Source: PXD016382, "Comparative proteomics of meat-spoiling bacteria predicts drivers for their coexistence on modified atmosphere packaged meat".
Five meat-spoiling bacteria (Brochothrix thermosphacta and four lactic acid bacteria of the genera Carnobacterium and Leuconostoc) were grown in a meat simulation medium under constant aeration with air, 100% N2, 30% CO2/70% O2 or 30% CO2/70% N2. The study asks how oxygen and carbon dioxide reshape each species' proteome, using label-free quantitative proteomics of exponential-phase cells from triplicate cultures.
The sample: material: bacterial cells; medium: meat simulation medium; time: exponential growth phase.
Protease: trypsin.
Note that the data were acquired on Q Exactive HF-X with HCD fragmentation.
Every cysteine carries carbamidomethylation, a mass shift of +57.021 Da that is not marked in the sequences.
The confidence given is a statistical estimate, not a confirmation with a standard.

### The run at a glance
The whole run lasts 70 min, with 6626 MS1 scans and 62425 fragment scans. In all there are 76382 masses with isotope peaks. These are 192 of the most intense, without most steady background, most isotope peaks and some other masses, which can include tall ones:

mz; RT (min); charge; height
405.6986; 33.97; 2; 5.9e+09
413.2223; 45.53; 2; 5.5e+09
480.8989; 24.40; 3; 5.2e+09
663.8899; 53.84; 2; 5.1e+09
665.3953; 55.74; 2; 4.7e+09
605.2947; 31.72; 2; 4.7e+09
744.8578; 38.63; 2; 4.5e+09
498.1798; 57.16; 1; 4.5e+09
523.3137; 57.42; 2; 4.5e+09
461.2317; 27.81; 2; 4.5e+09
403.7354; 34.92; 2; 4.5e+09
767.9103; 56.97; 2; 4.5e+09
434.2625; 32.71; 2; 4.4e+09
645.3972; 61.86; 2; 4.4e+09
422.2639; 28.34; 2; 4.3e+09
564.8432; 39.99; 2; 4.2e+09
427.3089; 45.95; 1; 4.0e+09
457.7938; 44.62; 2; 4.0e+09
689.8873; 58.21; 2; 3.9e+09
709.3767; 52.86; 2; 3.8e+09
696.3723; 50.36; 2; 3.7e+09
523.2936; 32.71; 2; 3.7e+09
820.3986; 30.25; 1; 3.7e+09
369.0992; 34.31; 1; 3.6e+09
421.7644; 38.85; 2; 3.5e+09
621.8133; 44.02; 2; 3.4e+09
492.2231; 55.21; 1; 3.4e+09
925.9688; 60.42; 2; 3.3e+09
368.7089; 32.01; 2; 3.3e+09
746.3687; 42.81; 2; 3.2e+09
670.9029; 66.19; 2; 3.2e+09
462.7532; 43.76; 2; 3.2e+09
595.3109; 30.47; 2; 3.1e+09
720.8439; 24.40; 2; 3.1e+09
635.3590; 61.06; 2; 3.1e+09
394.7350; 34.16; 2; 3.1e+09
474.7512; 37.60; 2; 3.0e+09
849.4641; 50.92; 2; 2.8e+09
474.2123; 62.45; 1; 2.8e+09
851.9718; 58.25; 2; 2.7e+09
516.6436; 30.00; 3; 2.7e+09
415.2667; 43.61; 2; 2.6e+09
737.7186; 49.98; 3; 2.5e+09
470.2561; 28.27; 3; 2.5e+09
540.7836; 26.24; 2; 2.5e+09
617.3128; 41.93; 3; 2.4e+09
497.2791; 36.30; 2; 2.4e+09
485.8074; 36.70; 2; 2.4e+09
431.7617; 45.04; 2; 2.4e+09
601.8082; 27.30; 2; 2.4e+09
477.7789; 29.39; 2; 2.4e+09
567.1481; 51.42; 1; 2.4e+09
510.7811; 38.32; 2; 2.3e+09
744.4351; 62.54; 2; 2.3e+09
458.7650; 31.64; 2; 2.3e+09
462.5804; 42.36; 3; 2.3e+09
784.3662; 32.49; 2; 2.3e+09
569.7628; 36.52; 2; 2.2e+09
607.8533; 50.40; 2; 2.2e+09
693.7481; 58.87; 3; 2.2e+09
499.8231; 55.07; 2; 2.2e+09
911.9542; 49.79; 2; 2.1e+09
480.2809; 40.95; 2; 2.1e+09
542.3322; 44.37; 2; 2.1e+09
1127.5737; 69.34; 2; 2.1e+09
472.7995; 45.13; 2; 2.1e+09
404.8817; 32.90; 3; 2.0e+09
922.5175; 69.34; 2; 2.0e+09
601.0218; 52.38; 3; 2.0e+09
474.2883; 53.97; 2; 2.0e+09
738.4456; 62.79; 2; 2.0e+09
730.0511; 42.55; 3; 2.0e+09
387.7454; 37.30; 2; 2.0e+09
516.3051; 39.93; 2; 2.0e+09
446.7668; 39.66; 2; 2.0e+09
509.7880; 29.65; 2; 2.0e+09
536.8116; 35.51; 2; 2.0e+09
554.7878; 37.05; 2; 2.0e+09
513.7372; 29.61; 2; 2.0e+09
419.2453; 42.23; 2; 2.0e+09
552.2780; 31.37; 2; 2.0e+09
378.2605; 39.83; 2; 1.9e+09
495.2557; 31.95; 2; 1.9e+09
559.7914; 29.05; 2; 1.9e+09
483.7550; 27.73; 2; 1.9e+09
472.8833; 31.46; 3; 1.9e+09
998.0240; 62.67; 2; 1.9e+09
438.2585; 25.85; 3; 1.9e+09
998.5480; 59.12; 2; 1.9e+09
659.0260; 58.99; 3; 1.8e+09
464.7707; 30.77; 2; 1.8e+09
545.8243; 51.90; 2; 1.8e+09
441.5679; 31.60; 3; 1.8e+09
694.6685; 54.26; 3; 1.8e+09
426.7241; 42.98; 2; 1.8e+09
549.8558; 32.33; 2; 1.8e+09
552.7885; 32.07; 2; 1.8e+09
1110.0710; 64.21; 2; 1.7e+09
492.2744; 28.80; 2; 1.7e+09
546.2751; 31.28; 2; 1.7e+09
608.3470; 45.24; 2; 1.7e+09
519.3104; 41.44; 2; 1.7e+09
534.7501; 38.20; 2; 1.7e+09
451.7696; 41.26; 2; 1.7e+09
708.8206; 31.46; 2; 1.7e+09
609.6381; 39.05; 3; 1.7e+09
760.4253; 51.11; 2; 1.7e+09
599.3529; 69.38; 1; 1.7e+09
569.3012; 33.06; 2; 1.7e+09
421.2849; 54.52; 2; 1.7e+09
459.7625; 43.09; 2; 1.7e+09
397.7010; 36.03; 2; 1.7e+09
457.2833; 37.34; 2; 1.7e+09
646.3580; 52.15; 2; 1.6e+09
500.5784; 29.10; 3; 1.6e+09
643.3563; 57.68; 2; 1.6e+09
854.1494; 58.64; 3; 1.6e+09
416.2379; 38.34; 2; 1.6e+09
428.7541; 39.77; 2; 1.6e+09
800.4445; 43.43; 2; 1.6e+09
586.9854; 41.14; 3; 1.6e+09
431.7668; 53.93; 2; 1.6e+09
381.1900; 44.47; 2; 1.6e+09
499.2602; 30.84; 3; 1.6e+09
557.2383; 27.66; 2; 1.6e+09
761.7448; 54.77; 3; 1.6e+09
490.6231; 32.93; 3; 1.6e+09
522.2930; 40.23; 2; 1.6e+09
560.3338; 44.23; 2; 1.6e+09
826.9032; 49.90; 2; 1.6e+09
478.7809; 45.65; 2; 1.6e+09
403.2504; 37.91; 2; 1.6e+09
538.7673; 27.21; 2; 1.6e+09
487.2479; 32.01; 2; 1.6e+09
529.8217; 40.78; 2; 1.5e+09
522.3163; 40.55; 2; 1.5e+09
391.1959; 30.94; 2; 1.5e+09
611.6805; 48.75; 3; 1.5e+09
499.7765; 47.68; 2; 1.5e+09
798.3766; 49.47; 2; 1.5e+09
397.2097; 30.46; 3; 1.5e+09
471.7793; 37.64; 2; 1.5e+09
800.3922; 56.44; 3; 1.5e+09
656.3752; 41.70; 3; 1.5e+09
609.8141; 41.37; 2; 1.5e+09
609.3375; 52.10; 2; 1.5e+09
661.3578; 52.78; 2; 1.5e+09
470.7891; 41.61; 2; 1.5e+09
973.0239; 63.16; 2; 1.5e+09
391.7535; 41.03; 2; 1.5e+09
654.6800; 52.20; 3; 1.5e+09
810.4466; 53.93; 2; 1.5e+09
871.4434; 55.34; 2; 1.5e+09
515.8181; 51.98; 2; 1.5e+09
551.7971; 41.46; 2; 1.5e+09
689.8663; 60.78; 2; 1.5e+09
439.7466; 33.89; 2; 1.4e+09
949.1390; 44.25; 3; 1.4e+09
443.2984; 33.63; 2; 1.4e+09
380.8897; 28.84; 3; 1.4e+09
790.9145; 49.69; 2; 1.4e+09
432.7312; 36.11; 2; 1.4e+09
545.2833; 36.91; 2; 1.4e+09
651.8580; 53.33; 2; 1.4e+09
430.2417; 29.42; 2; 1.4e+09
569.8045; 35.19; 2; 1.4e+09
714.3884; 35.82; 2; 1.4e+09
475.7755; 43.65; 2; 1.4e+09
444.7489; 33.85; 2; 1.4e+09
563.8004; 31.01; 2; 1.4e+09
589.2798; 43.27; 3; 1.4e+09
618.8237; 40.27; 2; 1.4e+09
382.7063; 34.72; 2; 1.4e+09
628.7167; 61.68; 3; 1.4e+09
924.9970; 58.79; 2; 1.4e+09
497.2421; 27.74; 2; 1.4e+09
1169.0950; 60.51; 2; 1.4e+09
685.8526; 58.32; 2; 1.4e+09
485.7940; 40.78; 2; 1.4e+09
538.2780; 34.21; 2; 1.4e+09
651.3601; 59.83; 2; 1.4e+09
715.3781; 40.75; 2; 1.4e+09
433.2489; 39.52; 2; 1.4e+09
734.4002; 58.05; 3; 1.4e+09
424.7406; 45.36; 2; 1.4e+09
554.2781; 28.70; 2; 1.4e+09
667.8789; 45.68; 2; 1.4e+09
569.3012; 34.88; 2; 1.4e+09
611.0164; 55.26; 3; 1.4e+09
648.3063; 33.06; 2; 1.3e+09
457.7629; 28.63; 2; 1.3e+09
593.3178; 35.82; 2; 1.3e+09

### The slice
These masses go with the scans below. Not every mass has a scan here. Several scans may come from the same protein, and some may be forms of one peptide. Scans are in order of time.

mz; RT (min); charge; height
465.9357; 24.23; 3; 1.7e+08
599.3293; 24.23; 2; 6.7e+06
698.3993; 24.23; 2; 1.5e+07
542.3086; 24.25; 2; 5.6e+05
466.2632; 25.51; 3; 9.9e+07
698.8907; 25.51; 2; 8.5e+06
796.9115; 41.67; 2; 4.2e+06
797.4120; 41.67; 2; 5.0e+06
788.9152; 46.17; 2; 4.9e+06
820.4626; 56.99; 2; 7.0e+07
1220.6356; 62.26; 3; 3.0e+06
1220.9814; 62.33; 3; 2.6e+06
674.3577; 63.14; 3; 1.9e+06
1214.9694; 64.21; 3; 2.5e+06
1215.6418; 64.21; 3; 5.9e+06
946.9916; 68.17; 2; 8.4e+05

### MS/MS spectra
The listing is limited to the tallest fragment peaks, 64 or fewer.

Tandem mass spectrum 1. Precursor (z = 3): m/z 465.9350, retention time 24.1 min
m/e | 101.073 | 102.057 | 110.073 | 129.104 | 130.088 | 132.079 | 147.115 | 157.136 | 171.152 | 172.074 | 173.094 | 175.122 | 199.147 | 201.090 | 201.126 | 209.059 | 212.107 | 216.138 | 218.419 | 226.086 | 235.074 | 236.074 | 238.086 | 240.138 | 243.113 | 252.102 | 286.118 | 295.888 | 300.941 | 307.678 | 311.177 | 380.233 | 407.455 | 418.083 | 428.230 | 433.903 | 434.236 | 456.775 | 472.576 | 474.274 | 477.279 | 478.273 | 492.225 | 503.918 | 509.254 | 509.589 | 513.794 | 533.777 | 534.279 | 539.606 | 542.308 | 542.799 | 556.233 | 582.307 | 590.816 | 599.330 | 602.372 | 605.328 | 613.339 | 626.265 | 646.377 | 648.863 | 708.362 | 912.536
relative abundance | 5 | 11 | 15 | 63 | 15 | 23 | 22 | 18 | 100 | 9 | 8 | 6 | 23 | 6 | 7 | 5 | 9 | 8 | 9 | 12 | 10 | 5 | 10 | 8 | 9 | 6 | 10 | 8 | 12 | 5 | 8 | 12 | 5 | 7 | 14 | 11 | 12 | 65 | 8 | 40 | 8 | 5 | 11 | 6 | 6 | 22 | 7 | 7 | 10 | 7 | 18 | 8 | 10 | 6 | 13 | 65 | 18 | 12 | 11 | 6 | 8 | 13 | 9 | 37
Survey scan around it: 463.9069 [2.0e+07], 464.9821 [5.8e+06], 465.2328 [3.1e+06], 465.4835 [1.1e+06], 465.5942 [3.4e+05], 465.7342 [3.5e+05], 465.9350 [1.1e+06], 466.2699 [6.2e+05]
Shortlist:
#1 VVNGNPNVKPTTR	99%
Source protein: Catabolite control protein A (ccpA, A0AAW9K3S8)
What each peak is: a2 171.152 | internal NG 172.074 | y1 175.122 | b2 199.147 | internal NP 212.107 | internal NGN 286.118 | internal PNV 311.177 | y8(2+) 456.775 | y4 474.274 | y9(2+) 513.794 | y10(2+) 542.308 | y11-NH3(2+) 590.816 | y11(2+) 599.330 | y5 602.372 | y12(2+) 648.863 | y8 912.536

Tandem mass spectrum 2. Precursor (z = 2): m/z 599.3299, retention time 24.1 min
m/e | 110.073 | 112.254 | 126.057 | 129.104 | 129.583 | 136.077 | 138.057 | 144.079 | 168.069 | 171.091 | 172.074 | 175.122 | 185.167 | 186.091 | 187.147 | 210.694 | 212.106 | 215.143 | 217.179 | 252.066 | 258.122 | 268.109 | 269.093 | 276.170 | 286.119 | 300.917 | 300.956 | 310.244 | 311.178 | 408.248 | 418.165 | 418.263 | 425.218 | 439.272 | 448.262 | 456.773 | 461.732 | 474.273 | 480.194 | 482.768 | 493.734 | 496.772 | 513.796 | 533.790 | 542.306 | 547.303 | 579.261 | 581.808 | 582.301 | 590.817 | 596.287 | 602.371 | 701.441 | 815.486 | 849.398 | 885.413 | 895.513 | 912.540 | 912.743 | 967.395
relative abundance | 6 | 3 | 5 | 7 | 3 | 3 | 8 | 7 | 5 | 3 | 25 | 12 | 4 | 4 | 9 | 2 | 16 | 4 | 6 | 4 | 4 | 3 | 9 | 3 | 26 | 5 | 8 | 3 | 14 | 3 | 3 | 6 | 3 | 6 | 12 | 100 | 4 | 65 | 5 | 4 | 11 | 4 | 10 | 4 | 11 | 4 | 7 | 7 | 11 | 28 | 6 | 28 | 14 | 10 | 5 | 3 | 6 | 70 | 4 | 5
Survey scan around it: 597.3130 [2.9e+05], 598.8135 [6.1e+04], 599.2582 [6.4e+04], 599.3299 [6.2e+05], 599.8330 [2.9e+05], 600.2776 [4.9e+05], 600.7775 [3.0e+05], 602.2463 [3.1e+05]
Against scan 1, this peptide measures about 198.14 Da lighter. The two peak together, so the shorter may have broken off the longer in the ion source. Recurring here: scan 1's y1, y4, y5, y8, y8(2+), y9(2+) and y10(2+).
Shortlist:
#1 NGNPNVKPTTR	99%
Source protein: Catabolite control protein A (ccpA, A0AAW9K3S8)
What each peak is: a2 144.079 | b2 172.074 | y1 175.122 | internal NP 212.106 | a3 258.122 | b3-H2O 268.109 | b3-NH3 269.093 | y2 276.170 | b3 286.119 | internal PNV 311.178 | y7(2+) 408.248 | internal NPNV 425.218 | internal PNVK 439.272 | y8-NH3(2+) 448.262 | y8(2+) 456.773 | y4 474.273 | b5-NH3 480.194 | y9(2+) 513.796 | y10-NH3(2+) 533.790 | y10(2+) 542.306 | b6-NH3 579.261 | p-NH3(2+) 590.817 | b6 596.287 | y5 602.371 | y6 701.441 | y7 815.486 | y8-NH3 895.513 | y8 912.540

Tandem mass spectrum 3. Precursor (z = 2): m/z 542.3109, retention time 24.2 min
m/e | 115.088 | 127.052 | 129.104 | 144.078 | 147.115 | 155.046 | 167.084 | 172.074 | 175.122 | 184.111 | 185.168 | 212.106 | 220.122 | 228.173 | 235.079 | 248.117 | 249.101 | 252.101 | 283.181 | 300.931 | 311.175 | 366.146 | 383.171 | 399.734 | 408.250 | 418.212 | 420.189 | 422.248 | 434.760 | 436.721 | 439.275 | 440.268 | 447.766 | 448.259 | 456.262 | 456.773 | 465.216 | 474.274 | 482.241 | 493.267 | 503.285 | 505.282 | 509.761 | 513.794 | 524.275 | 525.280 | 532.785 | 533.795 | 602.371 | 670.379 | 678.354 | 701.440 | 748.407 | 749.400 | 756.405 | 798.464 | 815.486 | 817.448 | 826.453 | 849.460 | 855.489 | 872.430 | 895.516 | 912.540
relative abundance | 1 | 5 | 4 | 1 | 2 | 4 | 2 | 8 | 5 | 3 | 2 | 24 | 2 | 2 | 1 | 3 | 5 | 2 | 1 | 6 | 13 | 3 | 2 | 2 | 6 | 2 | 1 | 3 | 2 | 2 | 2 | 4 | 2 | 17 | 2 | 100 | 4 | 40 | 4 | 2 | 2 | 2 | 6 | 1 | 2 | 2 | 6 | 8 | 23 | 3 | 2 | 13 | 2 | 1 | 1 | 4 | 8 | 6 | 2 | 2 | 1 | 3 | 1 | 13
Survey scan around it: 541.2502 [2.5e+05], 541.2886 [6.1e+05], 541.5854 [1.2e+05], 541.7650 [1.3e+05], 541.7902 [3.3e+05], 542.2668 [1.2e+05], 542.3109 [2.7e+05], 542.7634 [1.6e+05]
Against scan 2, the neutral mass is about 114.04 Da lighter. The two peak together, so the shorter may have broken off the longer in the ion source. Recurring here: that scan's y4, y5, y6, y7, y7(2+), y8, y8(2+) and y9(2+). Shifted by that mass: scan 2's b6 to 482.241 (b5 here).
Shortlist:
#1 GNPNVKPTTR	90%
Source protein: Catabolite control protein A (ccpA, A0AAW9K3S8)
What each peak is: a2 144.078 | b2-NH3 155.046 | b2 172.074 | y1 175.122 | internal NP-CO 184.111 | internal NP 212.106 | internal VK 228.173 | b3-NH3 252.101 | internal PNV 311.175 | b4-NH3 366.146 | b4 383.171 | y7-NH3(2+) 399.734 | y7(2+) 408.250 | internal PNVK 439.275 | y8-H2O(2+) 447.766 | y8-NH3(2+) 448.259 | y4-H2O 456.262 | y8(2+) 456.773 | b5-NH3 465.216 | y4 474.274 | b5 482.241 | y9-NH3(2+) 505.282 | y9(2+) 513.794 | p-NH3(2+) 533.795 | y5 602.371 | y6 701.440 | y7-NH3 798.464 | y7 815.486 | y8-NH3 895.516 | y8 912.540

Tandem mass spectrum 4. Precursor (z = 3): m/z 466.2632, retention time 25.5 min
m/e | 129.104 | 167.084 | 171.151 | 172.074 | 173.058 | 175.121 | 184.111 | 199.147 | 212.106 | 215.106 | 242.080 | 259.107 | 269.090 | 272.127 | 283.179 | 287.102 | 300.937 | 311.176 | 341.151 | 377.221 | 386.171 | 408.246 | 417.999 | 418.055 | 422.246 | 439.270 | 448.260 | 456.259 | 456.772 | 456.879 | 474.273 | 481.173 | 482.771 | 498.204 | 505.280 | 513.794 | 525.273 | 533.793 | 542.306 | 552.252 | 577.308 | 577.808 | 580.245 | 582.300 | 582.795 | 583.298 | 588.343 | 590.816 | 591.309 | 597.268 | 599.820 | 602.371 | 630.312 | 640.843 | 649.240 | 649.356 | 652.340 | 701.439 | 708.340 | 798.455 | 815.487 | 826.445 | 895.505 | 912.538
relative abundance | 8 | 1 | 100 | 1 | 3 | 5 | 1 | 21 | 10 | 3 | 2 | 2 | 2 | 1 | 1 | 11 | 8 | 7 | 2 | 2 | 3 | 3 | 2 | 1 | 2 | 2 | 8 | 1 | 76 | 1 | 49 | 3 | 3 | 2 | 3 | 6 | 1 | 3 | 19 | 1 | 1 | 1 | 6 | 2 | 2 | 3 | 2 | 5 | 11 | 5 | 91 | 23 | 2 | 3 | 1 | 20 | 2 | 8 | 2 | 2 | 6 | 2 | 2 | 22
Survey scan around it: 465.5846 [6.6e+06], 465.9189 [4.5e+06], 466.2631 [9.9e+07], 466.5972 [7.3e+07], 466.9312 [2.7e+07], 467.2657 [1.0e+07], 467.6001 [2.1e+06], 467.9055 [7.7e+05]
Compared with scan 1, the neutral mass is about 0.98 Da heavier. Recurring here: scan 1's b2, y1, y4, y5, y8, y8(2+), y9(2+) and y10(2+). Moved by the same mass, divided by the ion's charge: scan 1's y11(2+) to 599.820, y12(2+) to 649.356.
Shortlist:
#1 VVN[Deamidated]GNPNVKPTTR	99%
Source protein: Catabolite control protein A (ccpA, A0AAW9K3S8)
What each peak is: a2 171.151 | internal GN 172.074 | internal N[Deamidated]G 173.058 | y1 175.121 | internal NP-CO 184.111 | b2 199.147 | internal NP 212.106 | internal VN[Deamidated] 215.106 | internal VN[Deamidated]G 272.127 | internal N[Deamidated]GN 287.102 | internal PNV 311.176 | y3 377.221 | internal VN[Deamidated]GN 386.171 | y7(2+) 408.246 | internal PNVK 439.270 | y8-NH3(2+) 448.260 | y4-H2O 456.259 | y8(2+) 456.772 | y4 474.273 | y9-NH3(2+) 505.280 | y9(2+) 513.794 | y10-NH3(2+) 533.793 | y10(2+) 542.306 | b6 582.300 | y11-H2O(2+) 590.816 | y11-NH3(2+) 591.309 | y11(2+) 599.820 | y5 602.371 | y12-NH3(2+) 640.843 | y12(2+) 649.356 | y6 701.439 | y7-NH3 798.455 | y7 815.487 | y8-NH3 895.505 | y8 912.538

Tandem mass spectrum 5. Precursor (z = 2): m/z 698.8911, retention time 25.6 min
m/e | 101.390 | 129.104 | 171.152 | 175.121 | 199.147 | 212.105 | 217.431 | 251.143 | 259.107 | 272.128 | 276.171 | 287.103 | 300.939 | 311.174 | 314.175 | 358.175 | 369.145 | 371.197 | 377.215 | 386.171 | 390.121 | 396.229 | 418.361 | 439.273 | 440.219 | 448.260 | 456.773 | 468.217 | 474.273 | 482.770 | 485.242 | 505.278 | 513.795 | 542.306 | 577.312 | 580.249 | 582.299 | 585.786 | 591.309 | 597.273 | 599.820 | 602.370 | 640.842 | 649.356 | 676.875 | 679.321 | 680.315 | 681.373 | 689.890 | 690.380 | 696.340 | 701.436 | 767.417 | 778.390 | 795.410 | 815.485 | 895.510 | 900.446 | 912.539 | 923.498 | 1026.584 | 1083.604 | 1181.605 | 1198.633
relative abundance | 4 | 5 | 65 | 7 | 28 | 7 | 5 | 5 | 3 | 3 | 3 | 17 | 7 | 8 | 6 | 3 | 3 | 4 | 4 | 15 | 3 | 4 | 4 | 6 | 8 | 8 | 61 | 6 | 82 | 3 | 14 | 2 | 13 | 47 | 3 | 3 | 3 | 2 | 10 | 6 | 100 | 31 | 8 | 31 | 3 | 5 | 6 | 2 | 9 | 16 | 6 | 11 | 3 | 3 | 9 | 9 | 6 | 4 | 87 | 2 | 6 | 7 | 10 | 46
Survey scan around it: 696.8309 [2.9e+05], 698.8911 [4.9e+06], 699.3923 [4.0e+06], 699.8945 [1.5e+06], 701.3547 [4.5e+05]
The same neutral mass as scan 4, at another charge and at about the same time. Recurring here: scan 4's y6, y7, y8, y8(2+), y9(2+), y10(2+), y11(2+) and y12(2+).
Shortlist:
#1 VVN[Deamidated]GNPNVKPTTR	99%
Source protein: Catabolite control protein A (ccpA, A0AAW9K3S8)
What each peak is: a2 171.152 | y1 175.121 | b2 199.147 | internal NP 212.105 | internal VN[Deamidated]G 272.128 | y2 276.171 | internal N[Deamidated]GN 287.103 | internal PNV 311.174 | b3 314.175 | b4 371.197 | internal VN[Deamidated]GN 386.171 | internal PNVK 439.273 | y8-NH3(2+) 448.260 | y8(2+) 456.773 | b5-NH3 468.217 | y4 474.273 | b5 485.242 | y9-NH3(2+) 505.278 | y9(2+) 513.795 | y10(2+) 542.306 | b6 582.299 | y11-NH3(2+) 591.309 | y11(2+) 599.820 | y5 602.370 | y12-NH3(2+) 640.842 | y12(2+) 649.356 | p-H2O(2+) 689.890 | p-NH3(2+) 690.380 | b7 696.340 | y6 701.436 | a8 767.417 | b8-NH3 778.390 | b8 795.410 | y7 815.485 | y8-NH3 895.510 | y8 912.539 | y9 1026.584 | y10 1083.604 | y11-NH3 1181.605 | y11 1198.633

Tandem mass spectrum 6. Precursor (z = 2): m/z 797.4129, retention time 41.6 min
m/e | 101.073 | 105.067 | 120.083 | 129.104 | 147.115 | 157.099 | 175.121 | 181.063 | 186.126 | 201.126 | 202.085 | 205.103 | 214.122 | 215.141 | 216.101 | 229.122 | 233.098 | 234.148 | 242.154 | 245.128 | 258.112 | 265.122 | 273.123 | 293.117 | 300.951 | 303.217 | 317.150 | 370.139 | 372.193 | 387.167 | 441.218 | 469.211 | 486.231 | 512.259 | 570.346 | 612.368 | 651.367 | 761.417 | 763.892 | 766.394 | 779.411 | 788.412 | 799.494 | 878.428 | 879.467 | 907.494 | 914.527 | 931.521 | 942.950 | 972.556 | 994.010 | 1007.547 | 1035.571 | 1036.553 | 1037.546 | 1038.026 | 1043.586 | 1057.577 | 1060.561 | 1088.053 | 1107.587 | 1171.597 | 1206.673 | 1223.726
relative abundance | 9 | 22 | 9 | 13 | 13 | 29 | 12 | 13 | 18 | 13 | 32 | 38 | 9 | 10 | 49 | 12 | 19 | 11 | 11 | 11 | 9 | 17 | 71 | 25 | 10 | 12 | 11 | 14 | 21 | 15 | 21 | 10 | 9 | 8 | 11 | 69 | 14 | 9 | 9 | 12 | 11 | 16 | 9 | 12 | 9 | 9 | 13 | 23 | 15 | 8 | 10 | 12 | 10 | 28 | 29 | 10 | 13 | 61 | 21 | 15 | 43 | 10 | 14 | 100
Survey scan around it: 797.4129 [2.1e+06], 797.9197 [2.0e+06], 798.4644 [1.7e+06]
Shortlist:
#1 GSGNAVAGETVAM[Oxidation]VVSK with an M+1 precursor	85%
Source protein: PTS glucose transporter subunit IIA (RAK27_14305, A0AAW9JSN9)
What each peak is: y1-H2O 129.104 | y1 147.115 | b3 202.085 | y2 234.148 | b5-NH3 370.139 | b5 387.167 | b6-NH3 469.211 | y10-CH4SO 972.556 | y10 1036.553 | y11-CH4SO 1043.586 | y11 1107.587

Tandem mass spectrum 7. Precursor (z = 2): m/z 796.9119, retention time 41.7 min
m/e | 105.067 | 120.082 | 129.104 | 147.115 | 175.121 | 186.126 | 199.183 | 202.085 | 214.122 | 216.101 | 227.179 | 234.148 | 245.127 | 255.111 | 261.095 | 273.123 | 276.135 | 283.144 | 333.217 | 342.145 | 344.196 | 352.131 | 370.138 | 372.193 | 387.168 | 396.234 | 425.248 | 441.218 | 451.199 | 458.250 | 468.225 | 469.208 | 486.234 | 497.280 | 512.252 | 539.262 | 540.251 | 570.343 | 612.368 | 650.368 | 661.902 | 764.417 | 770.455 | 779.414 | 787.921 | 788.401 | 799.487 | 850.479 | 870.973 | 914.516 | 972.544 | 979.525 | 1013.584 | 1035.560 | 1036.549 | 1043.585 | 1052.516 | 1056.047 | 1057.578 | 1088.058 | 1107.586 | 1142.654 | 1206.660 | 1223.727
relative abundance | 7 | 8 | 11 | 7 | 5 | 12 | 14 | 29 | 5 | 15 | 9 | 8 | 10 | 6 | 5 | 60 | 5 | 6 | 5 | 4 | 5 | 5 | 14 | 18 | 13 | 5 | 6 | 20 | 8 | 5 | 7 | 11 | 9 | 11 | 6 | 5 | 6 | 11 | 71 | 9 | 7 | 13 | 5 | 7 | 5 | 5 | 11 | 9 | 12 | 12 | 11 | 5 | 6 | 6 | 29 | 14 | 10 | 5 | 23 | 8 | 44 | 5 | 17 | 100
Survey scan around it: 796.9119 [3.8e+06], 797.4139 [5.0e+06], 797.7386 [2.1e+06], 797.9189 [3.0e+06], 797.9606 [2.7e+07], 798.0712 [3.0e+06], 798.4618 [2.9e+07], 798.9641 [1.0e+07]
Shortlist:
#1 GSGNAVAGETVAM[Oxidation]VVSK	95%
Source protein: PTS glucose transporter subunit IIA (RAK27_14305, A0AAW9JSN9)
What each peak is: y1-H2O 129.104 | y1 147.115 | b3 202.085 | y2 234.148 | y3 333.217 | b5-NH3 370.138 | b5 387.168 | b6-H2O 468.225 | b6-NH3 469.208 | b6 486.234 | b7-H2O 539.262 | b7-NH3 540.251 | y6 650.368 | p-NH3(2+) 788.401 | y8 850.479 | y10-CH4SO 972.544 | y9 979.525 | y10 1036.549 | y11-CH4SO 1043.585 | y11 1107.586 | y12-CH4SO 1142.654 | y12 1206.660

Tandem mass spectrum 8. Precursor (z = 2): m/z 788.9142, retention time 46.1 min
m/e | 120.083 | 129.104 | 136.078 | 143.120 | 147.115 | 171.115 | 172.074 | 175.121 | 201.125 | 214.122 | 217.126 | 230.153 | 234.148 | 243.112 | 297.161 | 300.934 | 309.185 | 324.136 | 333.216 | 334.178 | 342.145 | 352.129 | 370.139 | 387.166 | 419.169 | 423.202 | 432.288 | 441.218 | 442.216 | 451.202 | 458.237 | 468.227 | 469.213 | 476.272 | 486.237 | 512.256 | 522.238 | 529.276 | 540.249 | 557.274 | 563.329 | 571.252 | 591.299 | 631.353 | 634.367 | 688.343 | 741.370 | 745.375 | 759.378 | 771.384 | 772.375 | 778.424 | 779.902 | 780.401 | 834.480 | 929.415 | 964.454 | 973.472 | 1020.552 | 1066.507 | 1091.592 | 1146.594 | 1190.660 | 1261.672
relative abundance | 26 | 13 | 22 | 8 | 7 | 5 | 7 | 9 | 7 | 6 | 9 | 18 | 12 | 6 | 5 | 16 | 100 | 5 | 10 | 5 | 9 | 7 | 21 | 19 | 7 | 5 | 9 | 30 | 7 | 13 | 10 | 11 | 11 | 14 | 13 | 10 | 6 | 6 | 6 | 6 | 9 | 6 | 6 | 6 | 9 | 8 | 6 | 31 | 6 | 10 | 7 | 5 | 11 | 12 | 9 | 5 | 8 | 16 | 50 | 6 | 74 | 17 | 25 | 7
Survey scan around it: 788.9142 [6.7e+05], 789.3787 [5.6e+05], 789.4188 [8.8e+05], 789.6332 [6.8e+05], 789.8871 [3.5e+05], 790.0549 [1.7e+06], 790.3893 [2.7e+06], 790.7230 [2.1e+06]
Compared with scan 7, this peptide measures about 16.00 Da lighter. Recurring here: that scan's b5, b6, y1, y2 and y3. Moved by the same mass: that scan's y6 to 634.367, y8 to 834.480, y10 to 1020.552, y11 to 1091.592, y12 to 1190.660.
Shortlist:
#1 GSGNAVAGETVAMVVSK	99%
Source protein: PTS glucose transporter subunit IIA (RAK27_14305, A0AAW9JSN9)
What each peak is: y1-H2O 129.104 | y1 147.115 | y2 234.148 | internal GNA 243.112 | y3 333.216 | b5-NH3 370.139 | b5 387.166 | y4 432.288 | b6-H2O 468.227 | b6-NH3 469.213 | b6 486.237 | a7 529.276 | b7-NH3 540.249 | b7 557.274 | y5 563.329 | y13(2+) 631.353 | y6 634.367 | p-H2O(2+) 779.902 | p-NH3(2+) 780.401 | y8 834.480 | y10 1020.552 | y11 1091.592 | y12 1190.660

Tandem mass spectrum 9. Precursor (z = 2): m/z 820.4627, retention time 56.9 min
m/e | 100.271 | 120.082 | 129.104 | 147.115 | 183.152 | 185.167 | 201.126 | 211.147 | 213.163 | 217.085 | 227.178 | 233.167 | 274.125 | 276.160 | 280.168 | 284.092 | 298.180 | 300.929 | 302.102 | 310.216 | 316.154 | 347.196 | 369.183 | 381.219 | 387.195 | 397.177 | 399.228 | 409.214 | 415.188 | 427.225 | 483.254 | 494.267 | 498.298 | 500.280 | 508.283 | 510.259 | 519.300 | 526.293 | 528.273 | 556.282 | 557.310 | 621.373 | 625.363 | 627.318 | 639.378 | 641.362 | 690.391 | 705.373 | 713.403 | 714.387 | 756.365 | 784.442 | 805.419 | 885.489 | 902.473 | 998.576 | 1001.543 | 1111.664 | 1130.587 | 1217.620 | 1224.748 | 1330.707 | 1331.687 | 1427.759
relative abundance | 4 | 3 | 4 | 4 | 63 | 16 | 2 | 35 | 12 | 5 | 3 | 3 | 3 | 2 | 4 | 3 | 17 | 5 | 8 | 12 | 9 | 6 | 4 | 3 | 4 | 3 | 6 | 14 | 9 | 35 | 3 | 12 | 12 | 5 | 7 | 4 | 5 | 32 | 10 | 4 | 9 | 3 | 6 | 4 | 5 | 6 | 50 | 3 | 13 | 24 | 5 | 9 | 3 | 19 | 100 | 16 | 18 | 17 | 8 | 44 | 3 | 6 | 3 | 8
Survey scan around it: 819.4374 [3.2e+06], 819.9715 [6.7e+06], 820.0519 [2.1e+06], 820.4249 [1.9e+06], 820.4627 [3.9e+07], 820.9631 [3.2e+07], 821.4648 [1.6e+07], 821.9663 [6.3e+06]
Shortlist:
#1 VLPISEVPDPVFAEK	99%
Source protein: PTS glucose transporter subunit IIA (RAK27_14305, A0AAW9JSN9)
What each peak is: imm. F 120.082 | y1-H2O 129.104 | y1 147.115 | internal LP-CO 183.152 | a2 185.167 | internal IS 201.126 | internal LP 211.147 | b2 213.163 | internal SE 217.085 | y2 276.160 | internal PIS-H2O 280.168 | internal PIS 298.180 | b3 310.216 | internal SEV 316.154 | y3 347.196 | internal VPDP 409.214 | internal PISE 427.225 | y4 494.267 | internal PISEV 526.293 | internal PDPVF 556.282 | b6-H2O 621.373 | internal PDPVFA 627.318 | b6 639.378 | y6 690.391 | y13-H2O(2+) 705.373 | y13(2+) 714.387 | y7 805.419 | y8 902.473 | y9 1001.543 | y10 1130.587 | y11 1217.620 | y12 1330.707 | y13 1427.759

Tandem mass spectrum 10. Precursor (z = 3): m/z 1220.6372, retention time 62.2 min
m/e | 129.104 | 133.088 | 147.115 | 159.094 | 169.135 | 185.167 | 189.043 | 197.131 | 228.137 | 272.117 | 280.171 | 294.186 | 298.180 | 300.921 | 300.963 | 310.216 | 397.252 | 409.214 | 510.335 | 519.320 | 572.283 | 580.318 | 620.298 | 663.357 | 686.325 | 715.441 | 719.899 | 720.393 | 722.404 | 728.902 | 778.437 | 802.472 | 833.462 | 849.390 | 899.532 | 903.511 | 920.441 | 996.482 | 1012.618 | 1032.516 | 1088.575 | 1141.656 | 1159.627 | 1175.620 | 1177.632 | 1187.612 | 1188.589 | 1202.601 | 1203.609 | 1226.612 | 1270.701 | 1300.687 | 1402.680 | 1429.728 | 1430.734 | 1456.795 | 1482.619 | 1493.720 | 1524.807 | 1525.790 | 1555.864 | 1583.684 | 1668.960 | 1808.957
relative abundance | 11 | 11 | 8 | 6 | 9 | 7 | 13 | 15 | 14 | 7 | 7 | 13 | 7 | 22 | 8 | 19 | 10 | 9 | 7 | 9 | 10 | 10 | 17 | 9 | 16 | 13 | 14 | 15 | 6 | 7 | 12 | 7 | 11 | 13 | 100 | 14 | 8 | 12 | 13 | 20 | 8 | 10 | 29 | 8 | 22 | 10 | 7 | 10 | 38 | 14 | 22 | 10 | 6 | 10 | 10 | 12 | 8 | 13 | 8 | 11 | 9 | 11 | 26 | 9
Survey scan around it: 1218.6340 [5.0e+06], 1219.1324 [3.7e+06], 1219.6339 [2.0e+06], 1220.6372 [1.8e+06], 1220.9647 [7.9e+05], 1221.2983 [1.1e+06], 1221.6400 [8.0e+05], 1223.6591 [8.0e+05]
Shortlist:
#1 IDREYLIANAPSIVIPVIVTN[Deamidated]GNM[Oxidation]EAYNYDFK	65%
#2 IDREYLIANAPSIVIPVIVTNGN[Deamidated]M[Oxidation]EAYNYDFK	15%
#3 IDREYLIANAPSIVIPVIVTNGNM[Oxidation]EAYNYDFK with an M+1 precursor	5%
The extra dalton could be deamidation or an isotope peak.
Source protein: PTS glucose transporter subunit IIA (RAK27_14305, A0AAW9JSN9)
What each peak is, taking the likeliest candidate: y1-H2O 129.104 | y1 147.115 | internal PSI-H2O 280.171 | y2 294.186 | internal PSI 298.180 | internal VIP 310.216 | internal PSIV 397.252 | y3 409.214 | internal PSIVI 510.335 | y4 572.283 | b10(2+) 580.318 | b12-H2O(2+) 663.357 | y5 686.325 | b13-H2O(2+) 719.899 | b13-NH3(2+) 720.393 | b13(2+) 728.902 | b14(2+) 778.437 | y6 849.390 | b7 903.511 | y7 920.441 | y17(2+) 996.482 | b9 1088.575 | b10 1159.627 | y21(2+) 1202.601 | b13 1456.795 | y12 1482.619 | b14 1555.864 | b15 1668.960

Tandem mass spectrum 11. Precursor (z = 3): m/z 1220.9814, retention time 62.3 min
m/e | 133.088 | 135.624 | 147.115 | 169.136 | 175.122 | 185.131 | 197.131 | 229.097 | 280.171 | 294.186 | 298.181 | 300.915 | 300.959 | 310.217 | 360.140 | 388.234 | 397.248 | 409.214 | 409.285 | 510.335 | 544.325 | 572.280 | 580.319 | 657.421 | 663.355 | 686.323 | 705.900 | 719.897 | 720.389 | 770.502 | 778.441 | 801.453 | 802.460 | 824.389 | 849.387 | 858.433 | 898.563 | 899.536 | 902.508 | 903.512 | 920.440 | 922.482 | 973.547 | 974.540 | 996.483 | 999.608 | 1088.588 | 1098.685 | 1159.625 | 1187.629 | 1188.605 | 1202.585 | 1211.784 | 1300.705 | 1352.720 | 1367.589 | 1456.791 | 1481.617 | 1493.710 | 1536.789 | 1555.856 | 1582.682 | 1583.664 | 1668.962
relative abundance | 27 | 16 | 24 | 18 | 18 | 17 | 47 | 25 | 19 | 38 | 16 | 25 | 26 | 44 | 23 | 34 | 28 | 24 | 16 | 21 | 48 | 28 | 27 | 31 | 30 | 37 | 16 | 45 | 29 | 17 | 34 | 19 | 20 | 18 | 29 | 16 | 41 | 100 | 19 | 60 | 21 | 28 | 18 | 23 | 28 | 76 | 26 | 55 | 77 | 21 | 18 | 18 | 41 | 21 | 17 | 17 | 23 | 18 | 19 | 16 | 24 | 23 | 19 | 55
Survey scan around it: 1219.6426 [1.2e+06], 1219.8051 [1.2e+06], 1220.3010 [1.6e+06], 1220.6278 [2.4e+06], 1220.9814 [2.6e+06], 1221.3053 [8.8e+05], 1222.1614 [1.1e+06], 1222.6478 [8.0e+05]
Shortlist:
#1 IDREYLIANAPSIVIPVIVTNGNM[Oxidation]EAYNYDFK with an M+2 precursor	85%
#2 IDREYLIANAPSIVIPVIVTN[Deamidated]GNM[Oxidation]EAYNYDFK with an M+1 precursor	5%
The extra dalton could be deamidation or an isotope peak.
Source protein: PTS glucose transporter subunit IIA (RAK27_14305, A0AAW9JSN9)
What each peak is, taking the likeliest candidate: y1 147.115 | internal PSI-H2O 280.171 | y2 294.186 | internal PSI 298.181 | internal VIP 310.217 | internal PSIV 397.248 | y3 409.214 | internal VIPV 409.285 | internal PSIVI 510.335 | y4 572.280 | b10(2+) 580.319 | b12-H2O(2+) 663.355 | y5 686.323 | b13-H2O(2+) 719.897 | b13-NH3(2+) 720.389 | b14(2+) 778.441 | y6 849.387 | b7 903.512 | y7 920.440 | b8 974.540 | b9 1088.588 | b10 1159.625 | y11 1367.589 | b13 1456.791 | y12 1481.617 | b14 1555.856 | y13 1582.682 | b15 1668.962

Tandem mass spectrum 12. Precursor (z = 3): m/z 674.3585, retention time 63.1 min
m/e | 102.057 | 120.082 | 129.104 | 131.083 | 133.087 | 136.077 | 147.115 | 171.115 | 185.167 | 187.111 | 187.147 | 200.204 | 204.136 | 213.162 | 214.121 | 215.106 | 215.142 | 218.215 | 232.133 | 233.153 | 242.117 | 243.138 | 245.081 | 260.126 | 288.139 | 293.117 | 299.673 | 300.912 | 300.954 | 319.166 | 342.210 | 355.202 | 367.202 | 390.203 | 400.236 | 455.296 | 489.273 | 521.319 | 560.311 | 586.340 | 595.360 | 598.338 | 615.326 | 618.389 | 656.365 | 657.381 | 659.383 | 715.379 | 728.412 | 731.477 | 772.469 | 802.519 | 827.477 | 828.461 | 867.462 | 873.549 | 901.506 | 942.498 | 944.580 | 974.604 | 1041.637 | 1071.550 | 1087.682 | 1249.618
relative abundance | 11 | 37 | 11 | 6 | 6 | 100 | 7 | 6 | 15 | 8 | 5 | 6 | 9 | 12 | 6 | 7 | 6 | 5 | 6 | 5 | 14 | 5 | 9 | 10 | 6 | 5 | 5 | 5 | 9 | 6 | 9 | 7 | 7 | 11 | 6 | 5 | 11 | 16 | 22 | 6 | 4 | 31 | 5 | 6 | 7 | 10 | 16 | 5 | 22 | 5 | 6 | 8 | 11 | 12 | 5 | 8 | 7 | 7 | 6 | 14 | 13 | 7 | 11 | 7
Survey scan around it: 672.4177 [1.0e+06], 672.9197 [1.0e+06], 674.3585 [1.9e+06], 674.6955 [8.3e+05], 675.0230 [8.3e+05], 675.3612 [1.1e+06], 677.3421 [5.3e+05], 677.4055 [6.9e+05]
Shortlist:
#1 KEEAVASLYEELVAVADGK	90%
Source protein: PTS glucose transporter subunit IIA (RAK27_14305, A0AAW9JSN9)
What each peak is: imm. E 102.057 | y1-H2O 129.104 | imm. Y 136.077 | y1 147.115 | y2-NH3 187.111 | y2 204.136 | y3 319.166 | internal ELV 342.210 | y4 390.203 | y5 489.273 | y6 560.311 | y7 659.383 | b7 715.379 | y8 772.469 | b8 828.461 | y9 901.506 | b11 1249.618

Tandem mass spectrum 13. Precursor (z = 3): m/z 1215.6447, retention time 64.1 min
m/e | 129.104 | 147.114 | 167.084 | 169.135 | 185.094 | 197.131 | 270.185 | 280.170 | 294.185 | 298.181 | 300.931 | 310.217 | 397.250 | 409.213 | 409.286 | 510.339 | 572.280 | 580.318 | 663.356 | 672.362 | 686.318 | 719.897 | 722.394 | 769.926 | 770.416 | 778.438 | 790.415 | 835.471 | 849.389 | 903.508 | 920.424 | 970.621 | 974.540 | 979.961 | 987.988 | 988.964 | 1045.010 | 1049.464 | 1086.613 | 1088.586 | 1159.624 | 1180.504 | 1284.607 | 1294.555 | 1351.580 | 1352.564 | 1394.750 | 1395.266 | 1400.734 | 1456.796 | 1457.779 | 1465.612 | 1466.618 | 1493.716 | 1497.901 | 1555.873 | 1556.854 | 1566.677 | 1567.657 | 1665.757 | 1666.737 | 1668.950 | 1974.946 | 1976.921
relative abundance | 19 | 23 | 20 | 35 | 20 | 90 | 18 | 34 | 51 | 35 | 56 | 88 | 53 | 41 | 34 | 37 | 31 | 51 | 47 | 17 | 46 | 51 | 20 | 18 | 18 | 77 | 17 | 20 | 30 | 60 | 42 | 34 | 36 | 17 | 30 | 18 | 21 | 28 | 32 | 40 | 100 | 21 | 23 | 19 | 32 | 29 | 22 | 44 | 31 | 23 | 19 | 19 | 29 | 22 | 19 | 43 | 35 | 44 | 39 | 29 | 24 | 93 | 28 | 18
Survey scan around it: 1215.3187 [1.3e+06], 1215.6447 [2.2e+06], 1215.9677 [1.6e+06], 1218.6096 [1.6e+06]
Shortlist:
#1 IDREYLIANAPSIVIPVIVTNGNMEAYNYDFK with an M+2 precursor	95%
Source protein: PTS glucose transporter subunit IIA (RAK27_14305, A0AAW9JSN9)
What each peak is: y1-H2O 129.104 | y1 147.114 | internal PS-H2O 167.084 | internal PV-CO 169.135 | internal PS 185.094 | internal PV 197.131 | internal PSI-H2O 280.170 | y2 294.185 | internal PSI 298.181 | internal VIP 310.217 | internal PSIV 397.250 | y3 409.213 | internal VIPV 409.286 | y4 572.280 | b10(2+) 580.318 | b12-H2O(2+) 663.356 | b12(2+) 672.362 | y5 686.318 | b13-H2O(2+) 719.897 | b14-NH3(2+) 769.926 | b14(2+) 778.438 | b6 790.415 | y6 849.389 | b7 903.508 | y7 920.424 | b8 974.540 | y17(2+) 987.988 | y8 1049.464 | b9 1088.586 | b10 1159.624 | y9 1180.504 | y10 1294.555 | y11 1351.580 | b13 1456.796 | y12 1465.612 | y12 13C 1466.618 | b14 1555.873 | y13 1566.677 | y14 1665.757 | b15 1668.950 | y17 1974.946

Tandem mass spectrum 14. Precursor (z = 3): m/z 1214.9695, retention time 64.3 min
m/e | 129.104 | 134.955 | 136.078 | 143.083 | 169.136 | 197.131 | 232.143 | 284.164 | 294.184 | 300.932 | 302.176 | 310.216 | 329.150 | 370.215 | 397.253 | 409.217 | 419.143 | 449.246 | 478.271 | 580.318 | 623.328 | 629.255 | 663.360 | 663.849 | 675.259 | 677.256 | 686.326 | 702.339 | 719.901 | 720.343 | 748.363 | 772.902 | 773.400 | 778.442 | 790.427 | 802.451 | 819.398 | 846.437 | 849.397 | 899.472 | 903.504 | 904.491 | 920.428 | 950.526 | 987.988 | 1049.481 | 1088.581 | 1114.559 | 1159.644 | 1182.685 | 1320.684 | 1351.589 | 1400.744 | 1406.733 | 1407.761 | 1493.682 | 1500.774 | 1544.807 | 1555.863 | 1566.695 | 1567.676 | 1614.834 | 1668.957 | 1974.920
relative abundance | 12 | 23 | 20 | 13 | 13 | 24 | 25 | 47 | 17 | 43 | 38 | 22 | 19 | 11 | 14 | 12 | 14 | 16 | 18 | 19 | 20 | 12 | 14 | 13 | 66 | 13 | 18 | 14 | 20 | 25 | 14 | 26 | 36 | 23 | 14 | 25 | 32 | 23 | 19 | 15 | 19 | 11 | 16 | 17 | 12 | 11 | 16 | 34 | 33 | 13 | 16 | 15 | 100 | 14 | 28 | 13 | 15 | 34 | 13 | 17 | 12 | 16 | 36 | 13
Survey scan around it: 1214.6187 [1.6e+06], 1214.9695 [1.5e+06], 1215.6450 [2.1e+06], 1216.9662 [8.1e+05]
Shortlist:
#1 IDREYLIANAPSIVIPVIVTNGNMEAYNYDFK	90%
Source protein: PTS glucose transporter subunit IIA (RAK27_14305, A0AAW9JSN9)
What each peak is: y1-H2O 129.104 | imm. Y 136.078 | y2 294.184 | y3 409.217 | b10(2+) 580.318 | b12-H2O(2+) 663.360 | b12-NH3(2+) 663.849 | y5 686.326 | b13-H2O(2+) 719.901 | b6-NH3 773.400 | b14(2+) 778.442 | b6 790.427 | y6 849.397 | b7 903.504 | y7 920.428 | y17(2+) 987.988 | y8 1049.481 | b9 1088.581 | b10 1159.644 | y11 1351.589 | b14 1555.863 | y13 1566.695 | b15 1668.957 | y17 1974.920

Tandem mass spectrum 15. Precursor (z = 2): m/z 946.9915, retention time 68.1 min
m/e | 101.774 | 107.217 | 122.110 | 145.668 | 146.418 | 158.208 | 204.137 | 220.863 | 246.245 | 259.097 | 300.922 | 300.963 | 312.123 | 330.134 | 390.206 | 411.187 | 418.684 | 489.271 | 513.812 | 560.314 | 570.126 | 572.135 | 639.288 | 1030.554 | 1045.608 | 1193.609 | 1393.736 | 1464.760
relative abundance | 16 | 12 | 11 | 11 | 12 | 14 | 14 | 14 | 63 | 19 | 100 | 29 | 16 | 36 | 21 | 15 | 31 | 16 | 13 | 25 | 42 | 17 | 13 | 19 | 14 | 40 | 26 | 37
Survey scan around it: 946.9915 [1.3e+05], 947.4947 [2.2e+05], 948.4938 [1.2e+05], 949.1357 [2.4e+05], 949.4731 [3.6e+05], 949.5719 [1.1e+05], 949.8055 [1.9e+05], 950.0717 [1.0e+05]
Relative to scan 12, this peptide measures about 128.09 Da lighter. Shared peaks include scan 12's y2, y4, y5 and y6.
Shortlist:
#1 EEAVASLYEELVAVADGK	99%
Source protein: PTS glucose transporter subunit IIA (RAK27_14305, A0AAW9JSN9)
What each peak is: y2 204.137 | b2 259.097 | b3-H2O 312.123 | b3 330.134 | y4 390.206 | b4-H2O 411.187 | y5 489.271 | y6 560.314 | y10 1030.554 | y11 1193.609 | y13 1393.736 | y14 1464.760

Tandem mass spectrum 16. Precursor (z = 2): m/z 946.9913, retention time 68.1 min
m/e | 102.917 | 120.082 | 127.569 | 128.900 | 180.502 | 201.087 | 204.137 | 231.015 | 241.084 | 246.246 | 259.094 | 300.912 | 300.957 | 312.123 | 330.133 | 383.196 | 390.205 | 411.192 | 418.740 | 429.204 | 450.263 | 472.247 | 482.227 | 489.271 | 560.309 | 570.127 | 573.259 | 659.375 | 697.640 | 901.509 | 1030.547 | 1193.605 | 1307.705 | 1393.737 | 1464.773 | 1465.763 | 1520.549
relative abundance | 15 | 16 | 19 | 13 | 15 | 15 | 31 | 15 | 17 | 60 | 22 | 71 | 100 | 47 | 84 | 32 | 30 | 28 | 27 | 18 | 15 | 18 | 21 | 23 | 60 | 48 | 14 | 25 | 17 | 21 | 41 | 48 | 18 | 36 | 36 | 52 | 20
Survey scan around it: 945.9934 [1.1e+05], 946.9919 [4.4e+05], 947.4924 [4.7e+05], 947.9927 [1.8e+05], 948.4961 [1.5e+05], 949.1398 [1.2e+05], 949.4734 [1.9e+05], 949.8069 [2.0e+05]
The same precursor as scan 15 and at about the same time. The peaks in common include that scan's y2, y4, y5, y6, y10, y11, y13 and y14.
Shortlist:
#1 EEAVASLYEELVAVADGK	99%
Source protein: PTS glucose transporter subunit IIA (RAK27_14305, A0AAW9JSN9)
What each peak is: internal EA 201.087 | y2 204.137 | b2-H2O 241.084 | b2 259.094 | b3-H2O 312.123 | b3 330.133 | y4 390.205 | b4-H2O 411.192 | b4 429.204 | y5-NH3 472.247 | b5-H2O 482.227 | y5 489.271 | y6 560.309 | y7 659.375 | y9 901.509 | y10 1030.547 | y11 1193.605 | y13 1393.737 | y14 1464.773

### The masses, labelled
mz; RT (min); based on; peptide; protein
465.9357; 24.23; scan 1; VVNGNPNVKPTTR; ccpA
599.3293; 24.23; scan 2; NGNPNVKPTTR; ccpA
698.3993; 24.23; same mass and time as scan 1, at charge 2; VVNGNPNVKPTTR; ccpA
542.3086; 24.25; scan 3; GNPNVKPTTR; ccpA
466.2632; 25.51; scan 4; VVN[Deamidated]GNPNVKPTTR; ccpA
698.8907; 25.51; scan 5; VVN[Deamidated]GNPNVKPTTR; ccpA
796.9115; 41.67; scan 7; GSGNAVAGETVAM[Oxidation]VVSK; PTS glucose transporter subunit IIA (A0AAW9JSN9)
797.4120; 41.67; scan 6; GSGNAVAGETVAM[Oxidation]VVSK with an M+1 precursor; PTS glucose transporter subunit IIA (A0AAW9JSN9)
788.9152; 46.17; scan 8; GSGNAVAGETVAMVVSK; PTS glucose transporter subunit IIA (A0AAW9JSN9)
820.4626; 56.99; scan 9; VLPISEVPDPVFAEK; PTS glucose transporter subunit IIA (A0AAW9JSN9)
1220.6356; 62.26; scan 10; IDREYLIANAPSIVIPVIVTN[Deamidated]GNM[Oxidation]EAYNYDFK (uncertain); PTS glucose transporter subunit IIA (A0AAW9JSN9)
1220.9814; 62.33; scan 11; IDREYLIANAPSIVIPVIVTNGNM[Oxidation]EAYNYDFK with an M+2 precursor; PTS glucose transporter subunit IIA (A0AAW9JSN9)
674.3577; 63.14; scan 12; KEEAVASLYEELVAVADGK; PTS glucose transporter subunit IIA (A0AAW9JSN9)
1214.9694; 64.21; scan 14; IDREYLIANAPSIVIPVIVTNGNMEAYNYDFK; PTS glucose transporter subunit IIA (A0AAW9JSN9)
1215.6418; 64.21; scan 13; IDREYLIANAPSIVIPVIVTNGNMEAYNYDFK with an M+2 precursor; PTS glucose transporter subunit IIA (A0AAW9JSN9)
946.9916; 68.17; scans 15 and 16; EEAVASLYEELVAVADGK; PTS glucose transporter subunit IIA (A0AAW9JSN9)

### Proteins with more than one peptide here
- Scans 1, 2, 3, 4 and 5: 3 peptides of Catabolite control protein A (ccpA, A0AAW9K3S8). These scans cover residues 25-37 of its 334 residues.
- Scans 6, 7, 8, 9, 10, 11, 12, 13, 14, 15 and 16: 5 peptides of PTS glucose transporter subunit IIA (RAK27_14305, A0AAW9JSN9). These scans cover residues 10-43 and 121-169 of its 170 residues.